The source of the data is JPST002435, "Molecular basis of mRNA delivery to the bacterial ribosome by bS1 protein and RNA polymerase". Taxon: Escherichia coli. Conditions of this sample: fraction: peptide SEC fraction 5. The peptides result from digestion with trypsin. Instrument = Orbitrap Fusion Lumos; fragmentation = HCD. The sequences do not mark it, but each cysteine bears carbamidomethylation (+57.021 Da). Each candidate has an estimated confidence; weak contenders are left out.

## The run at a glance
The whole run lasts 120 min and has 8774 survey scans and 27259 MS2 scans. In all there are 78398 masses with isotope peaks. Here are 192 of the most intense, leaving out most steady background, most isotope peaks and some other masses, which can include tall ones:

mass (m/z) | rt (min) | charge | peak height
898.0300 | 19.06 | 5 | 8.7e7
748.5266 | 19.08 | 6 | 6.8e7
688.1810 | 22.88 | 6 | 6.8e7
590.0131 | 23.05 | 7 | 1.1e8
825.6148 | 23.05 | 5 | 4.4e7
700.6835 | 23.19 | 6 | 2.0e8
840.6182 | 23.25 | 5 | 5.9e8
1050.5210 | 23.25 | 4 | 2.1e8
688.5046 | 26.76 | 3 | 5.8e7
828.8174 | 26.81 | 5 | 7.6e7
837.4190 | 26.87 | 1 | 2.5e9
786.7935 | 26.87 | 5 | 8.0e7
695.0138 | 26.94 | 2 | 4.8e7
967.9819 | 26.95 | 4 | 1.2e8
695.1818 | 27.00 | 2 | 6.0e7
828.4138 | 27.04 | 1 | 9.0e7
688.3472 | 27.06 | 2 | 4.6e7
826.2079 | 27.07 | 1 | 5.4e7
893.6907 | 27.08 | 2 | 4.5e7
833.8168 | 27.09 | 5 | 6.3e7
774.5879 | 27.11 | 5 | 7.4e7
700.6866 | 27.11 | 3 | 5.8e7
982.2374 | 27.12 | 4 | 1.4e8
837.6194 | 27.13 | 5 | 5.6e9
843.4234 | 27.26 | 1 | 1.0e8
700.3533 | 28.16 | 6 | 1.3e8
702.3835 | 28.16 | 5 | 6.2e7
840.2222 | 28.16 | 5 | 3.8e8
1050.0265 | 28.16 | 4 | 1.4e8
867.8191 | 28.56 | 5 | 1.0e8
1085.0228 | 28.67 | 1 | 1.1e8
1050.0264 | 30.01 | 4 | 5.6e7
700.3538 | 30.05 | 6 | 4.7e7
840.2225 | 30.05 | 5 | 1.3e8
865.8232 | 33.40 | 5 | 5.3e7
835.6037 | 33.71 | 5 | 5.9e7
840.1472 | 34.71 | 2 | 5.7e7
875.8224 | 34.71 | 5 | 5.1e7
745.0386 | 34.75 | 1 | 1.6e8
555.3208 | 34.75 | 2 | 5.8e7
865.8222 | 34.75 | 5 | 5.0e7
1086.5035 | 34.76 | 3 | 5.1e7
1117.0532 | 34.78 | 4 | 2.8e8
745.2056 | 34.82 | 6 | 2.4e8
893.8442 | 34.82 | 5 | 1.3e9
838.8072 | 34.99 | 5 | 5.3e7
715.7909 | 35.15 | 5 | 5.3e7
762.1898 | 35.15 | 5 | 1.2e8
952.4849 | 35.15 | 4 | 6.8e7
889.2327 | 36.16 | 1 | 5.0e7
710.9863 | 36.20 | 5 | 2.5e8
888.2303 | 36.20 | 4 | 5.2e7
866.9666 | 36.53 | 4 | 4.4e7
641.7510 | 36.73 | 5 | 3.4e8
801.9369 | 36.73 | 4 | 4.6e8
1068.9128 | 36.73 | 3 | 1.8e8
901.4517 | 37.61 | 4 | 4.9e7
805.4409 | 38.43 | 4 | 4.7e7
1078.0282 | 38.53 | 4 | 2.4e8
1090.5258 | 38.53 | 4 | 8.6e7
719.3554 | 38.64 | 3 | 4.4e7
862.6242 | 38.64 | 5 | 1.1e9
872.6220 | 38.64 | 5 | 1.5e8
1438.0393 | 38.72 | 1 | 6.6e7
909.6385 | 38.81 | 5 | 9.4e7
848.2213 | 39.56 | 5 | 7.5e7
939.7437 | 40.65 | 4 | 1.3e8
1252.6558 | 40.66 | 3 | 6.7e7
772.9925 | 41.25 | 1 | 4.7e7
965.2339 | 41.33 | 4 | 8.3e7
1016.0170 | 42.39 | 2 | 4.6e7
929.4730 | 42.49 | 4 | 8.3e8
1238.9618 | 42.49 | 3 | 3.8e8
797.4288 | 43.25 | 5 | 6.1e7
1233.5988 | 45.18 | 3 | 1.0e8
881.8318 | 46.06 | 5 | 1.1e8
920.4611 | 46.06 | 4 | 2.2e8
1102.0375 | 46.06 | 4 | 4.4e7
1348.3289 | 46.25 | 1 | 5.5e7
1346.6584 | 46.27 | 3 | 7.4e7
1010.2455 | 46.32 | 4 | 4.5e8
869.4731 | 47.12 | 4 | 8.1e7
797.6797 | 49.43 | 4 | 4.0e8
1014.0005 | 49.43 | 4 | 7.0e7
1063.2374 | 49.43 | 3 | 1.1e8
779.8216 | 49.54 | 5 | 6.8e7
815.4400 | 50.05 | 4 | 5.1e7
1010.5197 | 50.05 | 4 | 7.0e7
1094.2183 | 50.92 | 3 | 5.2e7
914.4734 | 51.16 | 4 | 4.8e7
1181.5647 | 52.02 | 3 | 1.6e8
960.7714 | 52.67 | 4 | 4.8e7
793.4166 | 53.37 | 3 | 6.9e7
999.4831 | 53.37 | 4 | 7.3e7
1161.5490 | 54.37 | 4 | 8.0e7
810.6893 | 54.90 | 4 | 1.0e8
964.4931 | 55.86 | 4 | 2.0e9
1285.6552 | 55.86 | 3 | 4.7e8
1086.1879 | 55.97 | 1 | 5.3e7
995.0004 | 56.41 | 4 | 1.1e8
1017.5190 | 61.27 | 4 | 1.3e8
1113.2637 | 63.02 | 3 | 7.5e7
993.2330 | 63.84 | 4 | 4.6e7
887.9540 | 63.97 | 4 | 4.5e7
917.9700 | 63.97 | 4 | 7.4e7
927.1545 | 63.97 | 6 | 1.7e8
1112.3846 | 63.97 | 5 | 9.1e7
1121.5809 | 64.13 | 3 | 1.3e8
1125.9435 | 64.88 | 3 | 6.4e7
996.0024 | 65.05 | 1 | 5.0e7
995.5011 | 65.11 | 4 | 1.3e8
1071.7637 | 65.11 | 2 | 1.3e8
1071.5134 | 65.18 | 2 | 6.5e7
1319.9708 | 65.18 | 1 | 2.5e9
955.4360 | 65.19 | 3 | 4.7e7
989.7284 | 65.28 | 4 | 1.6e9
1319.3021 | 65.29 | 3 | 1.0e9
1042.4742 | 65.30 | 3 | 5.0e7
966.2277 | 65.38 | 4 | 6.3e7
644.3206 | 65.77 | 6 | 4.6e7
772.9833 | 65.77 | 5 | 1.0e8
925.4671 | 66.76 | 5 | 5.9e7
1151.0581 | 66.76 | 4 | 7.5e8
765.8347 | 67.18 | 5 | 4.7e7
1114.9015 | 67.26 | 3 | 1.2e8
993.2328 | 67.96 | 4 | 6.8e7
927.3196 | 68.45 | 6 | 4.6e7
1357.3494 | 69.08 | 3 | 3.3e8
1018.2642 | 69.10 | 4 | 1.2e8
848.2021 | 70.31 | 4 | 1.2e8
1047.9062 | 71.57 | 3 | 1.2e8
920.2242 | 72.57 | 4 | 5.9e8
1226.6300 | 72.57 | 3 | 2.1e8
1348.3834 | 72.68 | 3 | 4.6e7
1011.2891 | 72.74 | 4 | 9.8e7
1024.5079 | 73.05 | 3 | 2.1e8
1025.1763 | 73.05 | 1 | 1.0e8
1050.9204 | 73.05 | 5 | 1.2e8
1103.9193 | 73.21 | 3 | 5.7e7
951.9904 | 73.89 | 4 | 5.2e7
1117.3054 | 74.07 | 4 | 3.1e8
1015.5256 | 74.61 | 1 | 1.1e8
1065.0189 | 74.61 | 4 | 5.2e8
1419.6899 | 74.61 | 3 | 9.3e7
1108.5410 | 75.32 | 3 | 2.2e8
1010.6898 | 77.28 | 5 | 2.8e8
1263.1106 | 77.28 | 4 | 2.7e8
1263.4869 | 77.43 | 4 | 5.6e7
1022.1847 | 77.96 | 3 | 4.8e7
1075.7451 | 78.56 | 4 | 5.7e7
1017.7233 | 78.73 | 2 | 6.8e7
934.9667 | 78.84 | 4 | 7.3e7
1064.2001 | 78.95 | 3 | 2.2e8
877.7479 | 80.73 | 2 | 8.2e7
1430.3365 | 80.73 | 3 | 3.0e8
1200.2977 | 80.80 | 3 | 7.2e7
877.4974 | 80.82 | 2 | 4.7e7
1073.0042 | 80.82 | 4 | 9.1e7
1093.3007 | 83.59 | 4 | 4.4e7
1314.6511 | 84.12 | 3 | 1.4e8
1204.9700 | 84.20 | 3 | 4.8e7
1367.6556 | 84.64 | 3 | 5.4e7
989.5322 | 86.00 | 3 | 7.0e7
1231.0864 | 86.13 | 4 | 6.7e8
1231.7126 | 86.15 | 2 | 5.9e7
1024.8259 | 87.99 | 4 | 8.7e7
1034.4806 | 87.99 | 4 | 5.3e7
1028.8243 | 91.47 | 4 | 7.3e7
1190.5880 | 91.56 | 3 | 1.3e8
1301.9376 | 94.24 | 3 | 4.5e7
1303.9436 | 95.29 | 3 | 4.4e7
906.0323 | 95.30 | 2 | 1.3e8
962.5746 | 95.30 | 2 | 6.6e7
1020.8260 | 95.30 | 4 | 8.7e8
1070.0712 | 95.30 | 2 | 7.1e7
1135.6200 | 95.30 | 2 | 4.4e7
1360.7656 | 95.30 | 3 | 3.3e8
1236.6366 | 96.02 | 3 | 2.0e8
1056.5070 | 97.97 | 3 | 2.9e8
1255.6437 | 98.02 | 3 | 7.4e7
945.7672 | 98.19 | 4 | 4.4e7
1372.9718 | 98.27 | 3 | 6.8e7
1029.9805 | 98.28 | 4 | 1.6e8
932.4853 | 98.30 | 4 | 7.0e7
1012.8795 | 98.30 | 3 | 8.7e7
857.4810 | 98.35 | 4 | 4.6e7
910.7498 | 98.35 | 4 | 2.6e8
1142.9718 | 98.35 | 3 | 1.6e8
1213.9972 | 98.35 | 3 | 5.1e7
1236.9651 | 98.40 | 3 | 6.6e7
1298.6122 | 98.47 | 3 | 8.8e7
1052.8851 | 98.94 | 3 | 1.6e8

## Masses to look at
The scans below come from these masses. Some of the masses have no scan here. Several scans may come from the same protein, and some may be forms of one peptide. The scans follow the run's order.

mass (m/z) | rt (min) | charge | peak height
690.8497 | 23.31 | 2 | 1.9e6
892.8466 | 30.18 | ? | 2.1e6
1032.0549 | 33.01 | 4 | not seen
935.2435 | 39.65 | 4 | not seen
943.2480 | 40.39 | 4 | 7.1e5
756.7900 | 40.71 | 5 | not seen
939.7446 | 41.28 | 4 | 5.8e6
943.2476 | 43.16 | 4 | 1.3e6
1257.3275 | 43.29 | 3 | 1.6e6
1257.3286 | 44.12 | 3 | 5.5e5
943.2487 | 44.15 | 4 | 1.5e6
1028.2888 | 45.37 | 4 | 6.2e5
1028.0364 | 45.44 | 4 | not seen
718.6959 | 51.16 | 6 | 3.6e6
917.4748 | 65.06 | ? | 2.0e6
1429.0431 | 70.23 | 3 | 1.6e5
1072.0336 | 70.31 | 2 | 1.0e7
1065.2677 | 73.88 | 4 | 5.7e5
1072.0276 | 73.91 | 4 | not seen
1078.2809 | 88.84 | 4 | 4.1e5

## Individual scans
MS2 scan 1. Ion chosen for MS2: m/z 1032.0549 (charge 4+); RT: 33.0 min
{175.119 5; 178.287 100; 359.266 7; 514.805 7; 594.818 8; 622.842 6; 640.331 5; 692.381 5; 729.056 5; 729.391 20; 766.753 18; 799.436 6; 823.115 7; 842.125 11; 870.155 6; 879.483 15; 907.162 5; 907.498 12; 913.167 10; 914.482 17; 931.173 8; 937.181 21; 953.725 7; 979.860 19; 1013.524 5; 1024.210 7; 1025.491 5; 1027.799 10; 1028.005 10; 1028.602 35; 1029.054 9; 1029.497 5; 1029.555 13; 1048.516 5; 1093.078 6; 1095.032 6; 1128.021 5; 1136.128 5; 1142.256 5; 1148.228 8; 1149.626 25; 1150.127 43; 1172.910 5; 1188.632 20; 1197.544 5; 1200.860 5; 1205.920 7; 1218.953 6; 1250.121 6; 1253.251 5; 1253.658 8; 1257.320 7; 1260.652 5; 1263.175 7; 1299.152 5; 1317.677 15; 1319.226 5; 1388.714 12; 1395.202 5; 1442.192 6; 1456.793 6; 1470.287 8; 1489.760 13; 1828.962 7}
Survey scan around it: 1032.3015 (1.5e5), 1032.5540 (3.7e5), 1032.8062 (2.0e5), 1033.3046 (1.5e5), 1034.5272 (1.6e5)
Candidate: AAVKGNVINLSLGFSHPVDHQLPAGITAECPTQTEIVLK - 0.60
Source protein: Large ribosomal subunit protein uL6 (rplF, P0AG57), if the peptide is right
Interpreted peaks: y3 at 359.266, y9²⁺ at 514.805, y10²⁺ at 594.818, b21³⁺ at 729.056, b22³⁺ at 766.753, b26³⁺ at 879.483, b27³⁺ at 913.167, y17²⁺ at 914.482, b29³⁺ at 979.860, precursor-NH3⁴⁺ at 1027.799, y9 at 1028.602, b20²⁺ at 1029.054, b20²⁺ iso1 at 1029.555, b21²⁺ at 1093.078, b22²⁺ at 1149.626, b22²⁺ iso1 at 1150.127, y10 at 1188.632, b25-NH3²⁺ at 1253.658, y11 at 1317.677, y12 at 1388.714, y13 at 1489.760

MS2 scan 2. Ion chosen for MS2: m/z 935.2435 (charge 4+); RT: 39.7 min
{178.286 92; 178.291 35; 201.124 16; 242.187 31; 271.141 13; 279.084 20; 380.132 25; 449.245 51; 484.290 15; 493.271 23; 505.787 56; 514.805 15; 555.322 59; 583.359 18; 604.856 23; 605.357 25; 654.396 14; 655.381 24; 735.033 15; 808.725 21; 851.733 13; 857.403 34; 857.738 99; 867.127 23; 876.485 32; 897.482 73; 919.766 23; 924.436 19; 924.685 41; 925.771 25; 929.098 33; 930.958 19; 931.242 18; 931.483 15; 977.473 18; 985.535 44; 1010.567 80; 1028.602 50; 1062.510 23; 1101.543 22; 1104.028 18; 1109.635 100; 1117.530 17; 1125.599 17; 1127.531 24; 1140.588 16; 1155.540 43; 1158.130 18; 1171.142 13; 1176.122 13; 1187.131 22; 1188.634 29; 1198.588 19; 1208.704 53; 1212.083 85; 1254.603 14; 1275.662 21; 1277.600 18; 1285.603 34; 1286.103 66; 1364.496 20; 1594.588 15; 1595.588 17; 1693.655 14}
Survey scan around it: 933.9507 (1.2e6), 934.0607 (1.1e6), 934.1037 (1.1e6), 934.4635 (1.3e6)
Candidate: GNVINLSLGFSHPVDHQLPAGIT[-18.0106]AECPTQTEIVLK - 0.10; else GNVINLS[-18.0106]LGFSHPVDHQLPAGITAECPTQTEIVLK - 0.10; else GNVINLSLGFS[-18.0106]HPVDHQLPAGITAECPTQTEIVLK - 0.10; else GNVINLSLGFSHPVDHQLPAGITAE[-18.0106]CPTQTEIVLK - 0.05
The peaks do not settle the modification site.
Source protein: Large ribosomal subunit protein uL6 (rplF, P0AG57), if the peptide is right
Interpreted peaks (first sequence): y2-H2O at 242.187, b3 at 271.141, y9²⁺ at 514.805, y9 at 1028.602, b22-NH3²⁺ at 1125.599, y10 at 1188.634, b25²⁺ at 1275.662

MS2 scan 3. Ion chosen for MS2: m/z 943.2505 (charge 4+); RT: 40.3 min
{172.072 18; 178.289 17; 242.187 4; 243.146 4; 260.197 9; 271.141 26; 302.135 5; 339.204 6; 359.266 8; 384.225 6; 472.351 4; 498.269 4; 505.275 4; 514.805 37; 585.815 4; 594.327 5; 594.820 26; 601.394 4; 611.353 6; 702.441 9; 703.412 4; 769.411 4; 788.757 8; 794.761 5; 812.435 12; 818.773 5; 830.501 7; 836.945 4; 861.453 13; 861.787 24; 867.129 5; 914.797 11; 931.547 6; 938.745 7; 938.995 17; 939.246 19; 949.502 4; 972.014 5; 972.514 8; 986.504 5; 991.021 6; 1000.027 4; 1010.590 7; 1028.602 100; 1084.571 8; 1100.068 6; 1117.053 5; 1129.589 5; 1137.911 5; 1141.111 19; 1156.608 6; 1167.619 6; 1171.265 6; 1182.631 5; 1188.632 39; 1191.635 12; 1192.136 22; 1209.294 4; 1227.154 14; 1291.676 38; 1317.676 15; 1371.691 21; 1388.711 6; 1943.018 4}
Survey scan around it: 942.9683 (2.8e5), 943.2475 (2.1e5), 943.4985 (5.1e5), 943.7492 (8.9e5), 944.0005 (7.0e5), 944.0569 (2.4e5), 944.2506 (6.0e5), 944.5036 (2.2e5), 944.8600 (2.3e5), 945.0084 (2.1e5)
Candidate: not identified

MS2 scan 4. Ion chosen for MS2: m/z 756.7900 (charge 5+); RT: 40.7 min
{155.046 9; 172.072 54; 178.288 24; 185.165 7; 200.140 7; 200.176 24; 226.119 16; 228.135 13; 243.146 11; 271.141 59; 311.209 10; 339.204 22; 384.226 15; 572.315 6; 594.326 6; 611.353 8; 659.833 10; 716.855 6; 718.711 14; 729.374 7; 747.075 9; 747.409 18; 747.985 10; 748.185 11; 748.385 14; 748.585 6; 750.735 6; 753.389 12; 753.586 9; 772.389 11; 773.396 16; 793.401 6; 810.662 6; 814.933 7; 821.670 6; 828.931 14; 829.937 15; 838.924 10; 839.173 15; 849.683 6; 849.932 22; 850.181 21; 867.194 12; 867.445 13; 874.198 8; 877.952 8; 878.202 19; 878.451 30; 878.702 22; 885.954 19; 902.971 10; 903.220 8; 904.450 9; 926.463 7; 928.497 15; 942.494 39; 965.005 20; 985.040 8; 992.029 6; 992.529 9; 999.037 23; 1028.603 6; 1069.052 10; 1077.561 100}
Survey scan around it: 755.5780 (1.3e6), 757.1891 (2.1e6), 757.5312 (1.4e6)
Candidate: GNVINLSLGFSHPVDHQLPAGITAECPTQTEIVLK and an aluminium ion in place of three protons (+23.958 Da), position not fixed by the fragments - 0.40
Source protein: Large ribosomal subunit protein uL6 (rplF, P0AG57), if the peptide is right
Interpreted peaks: b2-NH3 at 155.046, b2 at 172.072, int(PAG) at 226.119, a3 at 243.146, b3 at 271.141, int(QLP) at 339.204, b4 at 384.226, b6-NH3 at 594.326, b6 at 611.353, b21³⁺ at 718.711, precursor-NH3⁵⁺ at 753.389, precursor-NH3⁵⁺ iso1 at 753.586, y17²⁺ at 926.463, b18²⁺ at 965.005, y9 at 1028.603, b21-NH3²⁺ at 1069.052, b21²⁺ at 1077.561

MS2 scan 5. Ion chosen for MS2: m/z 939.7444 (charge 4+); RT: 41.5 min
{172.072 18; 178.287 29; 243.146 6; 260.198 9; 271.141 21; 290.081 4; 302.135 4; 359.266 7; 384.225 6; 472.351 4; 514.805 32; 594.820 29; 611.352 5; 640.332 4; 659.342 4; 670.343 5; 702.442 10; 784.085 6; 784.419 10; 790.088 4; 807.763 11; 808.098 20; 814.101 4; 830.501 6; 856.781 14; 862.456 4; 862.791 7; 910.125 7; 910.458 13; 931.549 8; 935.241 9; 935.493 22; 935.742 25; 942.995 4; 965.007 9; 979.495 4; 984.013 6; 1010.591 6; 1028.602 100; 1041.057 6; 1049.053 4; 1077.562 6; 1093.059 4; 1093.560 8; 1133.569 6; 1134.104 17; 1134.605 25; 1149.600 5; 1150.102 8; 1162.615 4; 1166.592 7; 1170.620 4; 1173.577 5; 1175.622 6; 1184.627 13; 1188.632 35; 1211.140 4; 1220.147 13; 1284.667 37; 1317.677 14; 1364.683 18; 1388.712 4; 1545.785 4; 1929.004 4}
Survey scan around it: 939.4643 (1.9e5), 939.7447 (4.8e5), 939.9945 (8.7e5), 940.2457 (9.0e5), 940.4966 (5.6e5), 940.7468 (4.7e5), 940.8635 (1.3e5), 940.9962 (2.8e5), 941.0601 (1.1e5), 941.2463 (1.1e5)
Candidate: GNVINLSLGFSHPVDHQLPAGITAECPTQTEIVLK - 0.99
Source protein: Large ribosomal subunit protein uL6 (rplF, P0AG57)
Interpreted peaks: b2 at 172.072, a3 at 243.146, y2 at 260.198, b3 at 271.141, int(EC) at 290.081, int(TAE) at 302.135, y3 at 359.266, b4 at 384.225, y4 at 472.351, y9²⁺ at 514.805, y10²⁺ at 594.820, b6 at 611.352, y11²⁺ at 659.342, int(PTQTEI) at 670.343, y6 at 702.442, b23³⁺ at 790.088, y7 at 830.501, b25³⁺ at 856.781, b26³⁺ at 910.125, b26³⁺ iso1 at 910.458, y8 at 931.549, precursor-H2O⁴⁺ at 935.241, precursor-NH3⁴⁺ at 935.493, precursor-NH3⁴⁺ iso1 at 935.742, b18²⁺ at 965.007, y9-H2O at 1010.591, y9 at 1028.602, b20²⁺ at 1049.053, b21²⁺ at 1077.562, b22²⁺ at 1134.104, b22²⁺ iso1 at 1134.605, y32³⁺ at 1162.615, y10-H2O at 1170.620, b23-H2O²⁺ at 1175.622, b23²⁺ at 1184.627, y10 at 1188.632, b24-H2O²⁺ at 1211.140, b24²⁺ at 1220.147, b25²⁺ at 1284.667, y11 at 1317.677, b26²⁺ at 1364.683, y12 at 1388.712, b18 at 1929.004

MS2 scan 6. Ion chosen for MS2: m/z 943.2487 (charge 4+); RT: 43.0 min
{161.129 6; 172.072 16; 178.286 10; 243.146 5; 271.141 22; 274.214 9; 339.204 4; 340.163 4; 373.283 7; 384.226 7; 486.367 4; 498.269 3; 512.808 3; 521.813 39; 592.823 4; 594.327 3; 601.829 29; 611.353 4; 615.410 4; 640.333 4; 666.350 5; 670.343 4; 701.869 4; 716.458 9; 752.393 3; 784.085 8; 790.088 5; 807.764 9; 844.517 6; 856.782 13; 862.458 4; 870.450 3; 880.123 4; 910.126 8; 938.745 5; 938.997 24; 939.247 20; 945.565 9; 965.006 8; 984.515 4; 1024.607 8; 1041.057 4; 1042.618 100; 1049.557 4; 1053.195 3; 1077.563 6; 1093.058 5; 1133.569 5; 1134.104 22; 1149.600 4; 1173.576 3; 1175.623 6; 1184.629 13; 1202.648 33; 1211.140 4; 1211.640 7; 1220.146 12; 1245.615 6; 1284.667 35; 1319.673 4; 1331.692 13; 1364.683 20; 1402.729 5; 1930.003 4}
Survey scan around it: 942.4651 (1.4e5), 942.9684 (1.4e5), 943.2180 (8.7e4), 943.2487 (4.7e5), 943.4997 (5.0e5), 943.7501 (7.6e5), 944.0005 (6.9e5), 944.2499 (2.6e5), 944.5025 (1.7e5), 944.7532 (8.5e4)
Candidate: unidentified

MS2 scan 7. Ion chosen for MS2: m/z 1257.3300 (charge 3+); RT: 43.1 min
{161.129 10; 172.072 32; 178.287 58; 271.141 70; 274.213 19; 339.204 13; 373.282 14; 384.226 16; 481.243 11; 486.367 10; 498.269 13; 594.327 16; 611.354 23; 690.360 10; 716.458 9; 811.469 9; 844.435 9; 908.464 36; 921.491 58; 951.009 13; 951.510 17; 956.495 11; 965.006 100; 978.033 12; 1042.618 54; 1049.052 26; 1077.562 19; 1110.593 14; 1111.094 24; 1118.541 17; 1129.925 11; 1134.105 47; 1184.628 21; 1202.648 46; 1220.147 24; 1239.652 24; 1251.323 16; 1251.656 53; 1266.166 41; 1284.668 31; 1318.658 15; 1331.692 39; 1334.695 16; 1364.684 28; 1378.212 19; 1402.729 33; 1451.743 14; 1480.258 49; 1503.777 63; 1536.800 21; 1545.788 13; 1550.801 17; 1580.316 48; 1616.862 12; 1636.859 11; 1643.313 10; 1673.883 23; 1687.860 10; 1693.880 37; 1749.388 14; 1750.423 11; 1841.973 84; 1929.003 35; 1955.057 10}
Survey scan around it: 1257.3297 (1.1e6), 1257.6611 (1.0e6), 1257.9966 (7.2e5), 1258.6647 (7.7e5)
Candidate: none found

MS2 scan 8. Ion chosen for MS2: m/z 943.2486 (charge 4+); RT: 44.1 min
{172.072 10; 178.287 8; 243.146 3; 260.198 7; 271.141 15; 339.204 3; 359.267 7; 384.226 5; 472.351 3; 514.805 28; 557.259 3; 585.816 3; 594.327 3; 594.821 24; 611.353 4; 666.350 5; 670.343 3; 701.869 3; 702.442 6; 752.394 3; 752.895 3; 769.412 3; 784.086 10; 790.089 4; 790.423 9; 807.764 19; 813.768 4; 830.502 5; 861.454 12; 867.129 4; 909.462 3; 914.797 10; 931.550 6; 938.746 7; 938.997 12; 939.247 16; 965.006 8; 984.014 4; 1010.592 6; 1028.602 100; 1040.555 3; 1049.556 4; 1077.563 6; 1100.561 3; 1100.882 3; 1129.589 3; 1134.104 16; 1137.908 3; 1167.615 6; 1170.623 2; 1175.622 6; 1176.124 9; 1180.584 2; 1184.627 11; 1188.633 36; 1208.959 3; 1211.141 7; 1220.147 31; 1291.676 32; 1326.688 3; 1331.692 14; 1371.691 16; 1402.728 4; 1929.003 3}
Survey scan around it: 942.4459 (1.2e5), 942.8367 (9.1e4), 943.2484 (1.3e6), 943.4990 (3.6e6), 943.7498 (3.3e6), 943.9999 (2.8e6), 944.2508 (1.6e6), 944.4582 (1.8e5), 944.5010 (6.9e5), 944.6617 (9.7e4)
Compared with scan 5, this peptide measures about 14.02 Da heavier. The peaks in common include scan 5's y4, y6, y7, y8, y9, y9²⁺, y10 and y10²⁺. Moved by the same mass, divided by the ion's charge: that scan's b25²⁺ to 1291.676, b25³⁺ to 861.454, b26²⁺ to 1371.691, b26³⁺ to 914.797, y11 to 1331.692.
Candidate: GNVINLSLGFSHPVDHQLPAGITAE[+14.0157]CPTQTEIVLK - 0.90
Source protein: Large ribosomal subunit protein uL6 (rplF, P0AG57)
Interpreted peaks: b2 at 172.072, a3 at 243.146, y2 at 260.198, b3 at 271.141, int(QLP) at 339.204, y3 at 359.267, b4 at 384.226, y4 at 472.351, y9²⁺ at 514.805, int(PTQTE) at 557.259, y10-H2O²⁺ at 585.816, b6-NH3 at 594.327, y10²⁺ at 594.821, b6 at 611.353, y11²⁺ at 666.350, int(PTQTEI) at 670.343, y12²⁺ at 701.869, y6 at 702.442, y13²⁺ at 752.394, y13²⁺ iso1 at 752.895, b23³⁺ at 790.089, b23³⁺ iso1 at 790.423, b24³⁺ at 813.768, y7 at 830.502, b25³⁺ at 861.454, b26³⁺ at 914.797, y8 at 931.550, precursor-H2O⁴⁺ at 938.746, precursor-NH3⁴⁺ at 938.997, precursor-NH3⁴⁺ iso1 at 939.247, b18²⁺ at 965.006, y9-H2O at 1010.592, y9 at 1028.602, b21²⁺ at 1077.563, y31³⁺ at 1129.589, b22²⁺ at 1134.104, b32³⁺ at 1137.908, y10-H2O at 1170.623, b23-H2O²⁺ at 1175.622, b23-NH3²⁺ at 1176.124, b23²⁺ at 1184.627, y10 at 1188.633, b24-H2O²⁺ at 1211.141, b24²⁺ at 1220.147, b25²⁺ at 1291.676, y11 at 1331.692, b26²⁺ at 1371.691, y12 at 1402.728, b18 at 1929.003

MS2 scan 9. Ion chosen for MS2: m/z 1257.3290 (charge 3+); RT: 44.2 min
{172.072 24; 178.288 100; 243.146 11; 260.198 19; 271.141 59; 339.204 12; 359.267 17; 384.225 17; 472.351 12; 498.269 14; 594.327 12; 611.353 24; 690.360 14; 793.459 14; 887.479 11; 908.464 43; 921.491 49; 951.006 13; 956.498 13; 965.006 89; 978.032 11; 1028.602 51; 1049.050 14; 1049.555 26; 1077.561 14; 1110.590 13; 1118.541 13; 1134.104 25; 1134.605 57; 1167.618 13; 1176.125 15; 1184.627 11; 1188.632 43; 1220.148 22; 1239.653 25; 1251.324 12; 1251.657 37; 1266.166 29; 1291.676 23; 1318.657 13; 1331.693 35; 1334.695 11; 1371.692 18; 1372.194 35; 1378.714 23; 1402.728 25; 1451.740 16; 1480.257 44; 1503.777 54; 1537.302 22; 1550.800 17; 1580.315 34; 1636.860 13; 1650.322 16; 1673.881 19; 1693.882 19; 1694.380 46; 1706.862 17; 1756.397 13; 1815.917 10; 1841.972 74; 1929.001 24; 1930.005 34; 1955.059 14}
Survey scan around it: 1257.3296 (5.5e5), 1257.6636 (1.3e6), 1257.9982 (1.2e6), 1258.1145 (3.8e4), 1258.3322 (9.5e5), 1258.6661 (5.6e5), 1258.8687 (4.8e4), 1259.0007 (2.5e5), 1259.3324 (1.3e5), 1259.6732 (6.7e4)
The same neutral mass as scan 8, in a different charge state and at about the same time. Recurring here: that scan's b26²⁺, y2, y3, y4, y9, y10, y11 and y12.
Candidate: GNVINLSLGFSHPVDHQLPAGITAE[+14.0157]CPTQTEIVLK - 0.90
Source protein: Large ribosomal subunit protein uL6 (rplF, P0AG57)
Interpreted peaks: b2 at 172.072, a3 at 243.146, y2 at 260.198, b3 at 271.141, int(QLP) at 339.204, y3 at 359.267, b4 at 384.225, y4 at 472.351, b5 at 498.269, b6-NH3 at 594.327, b6 at 611.353, int(PVDHQL) at 690.360, b8-H2O at 793.459, b17²⁺ at 908.464, y17²⁺ at 921.491, b18-NH3²⁺ at 956.498, b18²⁺ at 965.006, y18²⁺ at 978.032, y9 at 1028.602, b20²⁺ at 1049.050, b20²⁺ iso1 at 1049.555, b21²⁺ at 1077.561, y20²⁺ at 1110.590, b22²⁺ at 1134.104, b22²⁺ iso1 at 1134.605, b23-NH3²⁺ at 1176.125, b23²⁺ at 1184.627, y10 at 1188.632, b24²⁺ at 1220.148, b12 at 1239.653, precursor-H2O³⁺ at 1251.324, precursor-NH3³⁺ at 1251.657, y23²⁺ at 1266.166, b25²⁺ at 1291.676, y11 at 1331.693, y24²⁺ at 1334.695, b26²⁺ at 1371.692, b26²⁺ iso1 at 1372.194, y12 at 1402.728, y26²⁺ at 1451.740, y27²⁺ at 1480.257, y13 at 1503.777, b15 at 1550.800, y29²⁺ at 1580.315, y30²⁺ at 1636.860, y15 at 1673.881, y31²⁺ at 1693.882, y31²⁺ iso1 at 1694.380, b17 at 1815.917, y17 at 1841.972, b18 at 1929.001, b18 iso1 at 1930.005, y18 at 1955.059

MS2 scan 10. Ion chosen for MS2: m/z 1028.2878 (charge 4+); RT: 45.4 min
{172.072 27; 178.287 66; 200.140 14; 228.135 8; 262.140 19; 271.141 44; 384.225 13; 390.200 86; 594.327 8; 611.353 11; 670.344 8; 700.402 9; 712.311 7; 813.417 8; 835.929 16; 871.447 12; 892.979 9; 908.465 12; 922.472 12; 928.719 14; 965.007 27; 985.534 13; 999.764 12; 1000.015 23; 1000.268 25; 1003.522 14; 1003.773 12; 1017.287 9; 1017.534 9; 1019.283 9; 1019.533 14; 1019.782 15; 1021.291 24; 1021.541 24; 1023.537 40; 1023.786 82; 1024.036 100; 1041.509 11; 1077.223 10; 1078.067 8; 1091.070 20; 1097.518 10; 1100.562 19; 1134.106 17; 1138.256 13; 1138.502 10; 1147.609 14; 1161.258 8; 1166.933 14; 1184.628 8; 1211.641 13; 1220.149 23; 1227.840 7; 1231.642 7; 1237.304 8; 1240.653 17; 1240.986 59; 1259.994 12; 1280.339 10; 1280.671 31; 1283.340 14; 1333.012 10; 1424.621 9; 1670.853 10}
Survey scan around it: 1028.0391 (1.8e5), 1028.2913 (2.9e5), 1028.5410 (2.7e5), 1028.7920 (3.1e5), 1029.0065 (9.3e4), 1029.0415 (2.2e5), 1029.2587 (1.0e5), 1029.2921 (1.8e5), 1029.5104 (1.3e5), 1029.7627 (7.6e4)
Candidate: GNVINLSLGFSHPVDHQLPAGITAECPTQ[-17.0265]TEIVLKGADK - 0.30
Source protein: Large ribosomal subunit protein uL6 (rplF, P0AG57), if the peptide is right
Interpreted peaks: b2 at 172.072, int(IN-CO) at 200.140, int(IN) at 228.135, y2 at 262.140, b3 at 271.141, b4 at 384.225, y4 at 390.200, b6-NH3 at 594.327, b6 at 611.353, b16-NH3²⁺ at 835.929, b17²⁺ at 908.465, y17²⁺ at 922.472, b18²⁺ at 965.007, y28³⁺ at 1003.522, precursor-H2O⁴⁺ at 1023.786, precursor-NH3⁴⁺ at 1024.036, y31³⁺ at 1100.562, b22²⁺ at 1134.106, y32³⁺ at 1138.256, b23²⁺ at 1184.628, b24-NH3²⁺ at 1211.641, b24²⁺ at 1220.149, b35³⁺ at 1240.986, b36³⁺ at 1259.994, y24²⁺ at 1280.671, b16-NH3 at 1670.853

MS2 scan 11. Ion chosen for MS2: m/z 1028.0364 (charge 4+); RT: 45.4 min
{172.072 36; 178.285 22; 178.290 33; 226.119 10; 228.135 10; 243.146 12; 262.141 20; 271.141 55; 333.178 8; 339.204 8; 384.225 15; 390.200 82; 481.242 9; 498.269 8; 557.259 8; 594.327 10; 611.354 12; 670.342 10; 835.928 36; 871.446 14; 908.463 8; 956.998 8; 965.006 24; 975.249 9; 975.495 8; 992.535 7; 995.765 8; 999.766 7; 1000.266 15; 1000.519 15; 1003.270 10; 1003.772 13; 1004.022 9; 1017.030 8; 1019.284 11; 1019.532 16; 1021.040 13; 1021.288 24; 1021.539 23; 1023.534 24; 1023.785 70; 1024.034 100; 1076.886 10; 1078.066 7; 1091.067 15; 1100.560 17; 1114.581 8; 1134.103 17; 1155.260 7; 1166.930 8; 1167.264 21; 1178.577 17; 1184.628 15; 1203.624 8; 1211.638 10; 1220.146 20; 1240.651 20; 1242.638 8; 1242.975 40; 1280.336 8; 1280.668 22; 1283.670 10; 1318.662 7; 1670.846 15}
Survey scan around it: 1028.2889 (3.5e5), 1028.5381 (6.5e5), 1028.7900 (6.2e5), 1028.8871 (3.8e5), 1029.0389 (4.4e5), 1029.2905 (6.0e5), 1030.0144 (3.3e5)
Candidate: GNVINLSLGFSHPVDHQLPAGITAECPT[-18.0106]QTEIVLKGADK - 0.10; else GNVINLSLGFSHPVDHQLPAGITAECPTQT[-18.0106]EIVLKGADK - 0.10; else GNVINLSLGFSHPVDHQLPAGITAE[-18.0106]CPTQTEIVLKGADK - 0.05; else GNVINLSLGFSHPVDHQLPAGITAECPTQTE[-18.0106]IVLKGADK - 0.05
The peaks do not settle the modification site.
Source protein: Large ribosomal subunit protein uL6 (rplF, P0AG57), if the peptide is right
Interpreted peaks (first sequence): b2 at 172.072, int(PAG) at 226.119, int(IN) at 228.135, a3 at 243.146, y2 at 262.141, b3 at 271.141, y3 at 333.178, int(QLP) at 339.204, b4 at 384.225, y4 at 390.200, b5-NH3 at 481.242, b5 at 498.269, b6-NH3 at 594.327, b6 at 611.354, y15²⁺ at 835.928, y16²⁺ at 871.446, b17²⁺ at 908.463, b18²⁺ at 965.006, precursor-H2O⁴⁺ at 1023.534, precursor-NH3⁴⁺ at 1023.785, precursor-NH3⁴⁺ iso1 at 1024.034, y21²⁺ at 1091.067, b22²⁺ at 1134.103, y33³⁺ at 1166.930, y33³⁺ iso1 at 1167.264, b23²⁺ at 1184.628, y23²⁺ at 1211.638, b24²⁺ at 1220.146, b35³⁺ at 1240.651, y35³⁺ at 1242.638, y36³⁺ at 1280.336, y36³⁺ iso1 at 1280.668, y15 at 1670.846

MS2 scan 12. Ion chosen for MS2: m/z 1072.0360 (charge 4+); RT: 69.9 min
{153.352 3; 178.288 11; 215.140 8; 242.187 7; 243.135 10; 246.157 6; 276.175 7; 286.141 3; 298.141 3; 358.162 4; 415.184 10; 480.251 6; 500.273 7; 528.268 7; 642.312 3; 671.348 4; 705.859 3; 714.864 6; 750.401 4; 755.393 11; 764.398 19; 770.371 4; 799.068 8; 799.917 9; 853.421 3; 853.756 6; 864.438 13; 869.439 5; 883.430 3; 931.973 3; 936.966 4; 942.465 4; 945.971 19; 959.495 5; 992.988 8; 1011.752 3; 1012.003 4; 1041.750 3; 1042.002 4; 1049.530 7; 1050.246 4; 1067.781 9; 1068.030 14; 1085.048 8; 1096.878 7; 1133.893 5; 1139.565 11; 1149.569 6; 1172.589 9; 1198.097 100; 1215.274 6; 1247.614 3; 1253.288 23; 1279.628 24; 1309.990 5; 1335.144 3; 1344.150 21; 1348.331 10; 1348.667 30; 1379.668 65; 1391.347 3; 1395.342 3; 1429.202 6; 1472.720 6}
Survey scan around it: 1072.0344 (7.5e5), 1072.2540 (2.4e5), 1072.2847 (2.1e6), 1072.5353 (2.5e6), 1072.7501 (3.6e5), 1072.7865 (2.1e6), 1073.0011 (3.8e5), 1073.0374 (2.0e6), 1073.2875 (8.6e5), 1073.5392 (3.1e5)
Candidate: unidentified

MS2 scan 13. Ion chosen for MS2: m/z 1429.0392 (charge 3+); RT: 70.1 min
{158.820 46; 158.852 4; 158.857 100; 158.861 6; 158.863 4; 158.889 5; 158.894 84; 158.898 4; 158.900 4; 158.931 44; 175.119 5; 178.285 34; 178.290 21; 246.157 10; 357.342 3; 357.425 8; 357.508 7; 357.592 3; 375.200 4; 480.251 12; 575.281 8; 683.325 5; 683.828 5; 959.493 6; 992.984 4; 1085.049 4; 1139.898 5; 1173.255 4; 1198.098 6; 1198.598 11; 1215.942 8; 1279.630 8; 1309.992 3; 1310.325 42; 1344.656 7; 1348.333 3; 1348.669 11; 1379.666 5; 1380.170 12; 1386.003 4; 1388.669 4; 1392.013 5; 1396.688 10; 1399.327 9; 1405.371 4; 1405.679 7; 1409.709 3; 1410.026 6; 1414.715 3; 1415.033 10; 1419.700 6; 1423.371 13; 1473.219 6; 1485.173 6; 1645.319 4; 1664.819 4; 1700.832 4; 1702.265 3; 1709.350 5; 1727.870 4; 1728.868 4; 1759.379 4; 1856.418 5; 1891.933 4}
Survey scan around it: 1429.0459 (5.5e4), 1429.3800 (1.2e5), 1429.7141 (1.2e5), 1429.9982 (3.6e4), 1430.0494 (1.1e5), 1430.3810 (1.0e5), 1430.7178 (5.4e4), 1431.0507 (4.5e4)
Candidate: R[+14.0157]IE[+14.0157]DGINQVQCSVAEYPEAITYLLEQYDRVEAEEAR - 0.10; else RIE[+14.0157]D[+14.0157]GINQVQCSVAEYPEAITYLLEQYDRVEAEEAR - 0.10; else R[+14.0157]IED[+14.0157]GINQVQCSVAEYPEAITYLLEQYDRVEAEEAR - 0.05
The peaks do not settle the modification site.
Source protein: RNA polymerase sigma factor RpoD (rpoD, P00579), if the peptide is right
Interpreted peaks (first sequence): y1 at 175.119, y2 at 246.157, y3 at 375.200, y8²⁺ at 480.251, y5 at 575.281, y11²⁺ at 683.325, y11²⁺ iso1 at 683.828, y8 at 959.493, y16²⁺ at 992.984, y18²⁺ at 1085.049, y20²⁺ at 1198.098, y20²⁺ iso1 at 1198.598, y21²⁺ at 1279.630, y23²⁺ at 1379.666, y23²⁺ iso1 at 1380.170

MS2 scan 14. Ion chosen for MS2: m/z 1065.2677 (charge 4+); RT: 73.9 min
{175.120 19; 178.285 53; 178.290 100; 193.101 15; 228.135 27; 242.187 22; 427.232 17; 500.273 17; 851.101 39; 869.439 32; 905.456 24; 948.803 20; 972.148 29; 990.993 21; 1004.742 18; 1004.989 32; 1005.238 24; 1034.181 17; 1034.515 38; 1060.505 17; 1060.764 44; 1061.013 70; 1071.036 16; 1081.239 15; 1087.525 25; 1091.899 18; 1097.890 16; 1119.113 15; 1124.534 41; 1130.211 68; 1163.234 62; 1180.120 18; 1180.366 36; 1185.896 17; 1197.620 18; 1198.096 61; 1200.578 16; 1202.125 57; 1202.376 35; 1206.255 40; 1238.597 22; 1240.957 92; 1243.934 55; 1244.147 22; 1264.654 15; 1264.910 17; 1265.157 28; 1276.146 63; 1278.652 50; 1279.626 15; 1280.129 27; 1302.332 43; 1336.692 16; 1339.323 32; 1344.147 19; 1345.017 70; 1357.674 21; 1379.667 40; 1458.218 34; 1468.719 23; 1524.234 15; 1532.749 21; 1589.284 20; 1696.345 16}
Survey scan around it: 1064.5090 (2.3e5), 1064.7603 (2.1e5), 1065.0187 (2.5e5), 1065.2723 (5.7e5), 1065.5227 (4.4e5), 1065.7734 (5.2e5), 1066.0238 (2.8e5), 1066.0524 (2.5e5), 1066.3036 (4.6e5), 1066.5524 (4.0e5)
Candidate: unidentified

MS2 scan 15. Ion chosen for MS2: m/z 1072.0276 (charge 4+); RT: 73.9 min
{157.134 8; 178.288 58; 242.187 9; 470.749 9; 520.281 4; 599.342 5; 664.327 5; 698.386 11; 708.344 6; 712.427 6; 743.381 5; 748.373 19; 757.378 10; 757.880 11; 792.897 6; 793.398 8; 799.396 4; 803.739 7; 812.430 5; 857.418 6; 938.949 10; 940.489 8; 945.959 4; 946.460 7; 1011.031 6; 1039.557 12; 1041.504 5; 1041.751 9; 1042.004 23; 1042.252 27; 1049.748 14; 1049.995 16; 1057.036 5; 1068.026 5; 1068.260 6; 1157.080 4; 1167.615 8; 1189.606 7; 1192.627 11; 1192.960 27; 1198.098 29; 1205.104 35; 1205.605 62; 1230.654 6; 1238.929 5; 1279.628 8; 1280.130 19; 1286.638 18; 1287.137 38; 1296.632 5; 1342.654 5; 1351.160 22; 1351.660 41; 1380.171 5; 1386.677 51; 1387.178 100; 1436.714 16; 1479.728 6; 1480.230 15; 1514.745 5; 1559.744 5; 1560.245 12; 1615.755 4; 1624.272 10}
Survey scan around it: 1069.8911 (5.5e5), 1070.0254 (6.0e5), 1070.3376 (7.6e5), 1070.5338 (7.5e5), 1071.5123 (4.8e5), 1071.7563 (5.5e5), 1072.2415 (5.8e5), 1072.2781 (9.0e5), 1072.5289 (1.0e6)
Candidate: no confident match

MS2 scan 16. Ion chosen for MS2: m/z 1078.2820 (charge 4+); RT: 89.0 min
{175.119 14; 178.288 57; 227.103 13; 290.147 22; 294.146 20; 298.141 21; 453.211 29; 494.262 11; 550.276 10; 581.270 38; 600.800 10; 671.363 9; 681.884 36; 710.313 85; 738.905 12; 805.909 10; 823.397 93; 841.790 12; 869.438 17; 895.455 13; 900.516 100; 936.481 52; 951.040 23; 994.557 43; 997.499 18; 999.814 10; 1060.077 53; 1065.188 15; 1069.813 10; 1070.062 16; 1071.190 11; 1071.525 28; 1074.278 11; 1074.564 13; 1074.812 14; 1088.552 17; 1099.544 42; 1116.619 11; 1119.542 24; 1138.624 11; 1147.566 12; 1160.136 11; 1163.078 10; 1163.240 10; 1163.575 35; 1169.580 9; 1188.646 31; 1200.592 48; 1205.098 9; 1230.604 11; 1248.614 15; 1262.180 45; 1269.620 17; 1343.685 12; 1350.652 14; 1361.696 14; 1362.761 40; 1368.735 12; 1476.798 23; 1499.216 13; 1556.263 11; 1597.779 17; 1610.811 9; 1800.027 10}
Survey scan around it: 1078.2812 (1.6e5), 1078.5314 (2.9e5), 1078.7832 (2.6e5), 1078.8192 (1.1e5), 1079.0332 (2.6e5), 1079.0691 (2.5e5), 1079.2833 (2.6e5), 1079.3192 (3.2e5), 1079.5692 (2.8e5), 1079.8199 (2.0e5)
Candidate: unassigned

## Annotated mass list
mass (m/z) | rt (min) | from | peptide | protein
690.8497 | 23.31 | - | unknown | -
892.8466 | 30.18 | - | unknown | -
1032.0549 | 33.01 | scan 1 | AAVKGNVINLSLGFSHPVDHQLPAGITAECPTQTEIVLK (uncertain) | rplF, if the peptide is right
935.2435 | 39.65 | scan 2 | GNVINLSLGFSHPVDHQLPAGIT[-18.0106]AECPTQTEIVLK (only a guess) | rplF, if the peptide is right
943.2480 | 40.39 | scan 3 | unknown | -
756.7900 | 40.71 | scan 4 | GNVINLSLGFSHPVDHQLPAGITAECPTQTEIVLK plus an aluminium ion in place of three protons (+23.958 Da), site not determined (only a guess) | rplF, if the peptide is right
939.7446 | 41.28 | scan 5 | GNVINLSLGFSHPVDHQLPAGITAECPTQTEIVLK | rplF
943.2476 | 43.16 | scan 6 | unknown | -
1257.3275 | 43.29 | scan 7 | unknown | -
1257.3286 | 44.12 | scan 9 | GNVINLSLGFSHPVDHQLPAGITAE[+14.0157]CPTQTEIVLK | rplF
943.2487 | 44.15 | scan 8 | GNVINLSLGFSHPVDHQLPAGITAE[+14.0157]CPTQTEIVLK | rplF
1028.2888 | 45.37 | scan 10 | GNVINLSLGFSHPVDHQLPAGITAECPTQ[-17.0265]TEIVLKGADK (only a guess) | rplF, if the peptide is right
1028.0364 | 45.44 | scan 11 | GNVINLSLGFSHPVDHQLPAGITAECPT[-18.0106]QTEIVLKGADK (only a guess) | rplF, if the peptide is right
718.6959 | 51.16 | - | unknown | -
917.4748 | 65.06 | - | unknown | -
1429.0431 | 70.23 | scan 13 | R[+14.0157]IE[+14.0157]DGINQVQCSVAEYPEAITYLLEQYDRVEAEEAR (only a guess) | rpoD, if the peptide is right
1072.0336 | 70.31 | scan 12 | unknown | -
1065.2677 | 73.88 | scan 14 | unknown | -
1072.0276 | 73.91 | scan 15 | unknown | -
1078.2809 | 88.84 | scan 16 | unknown | -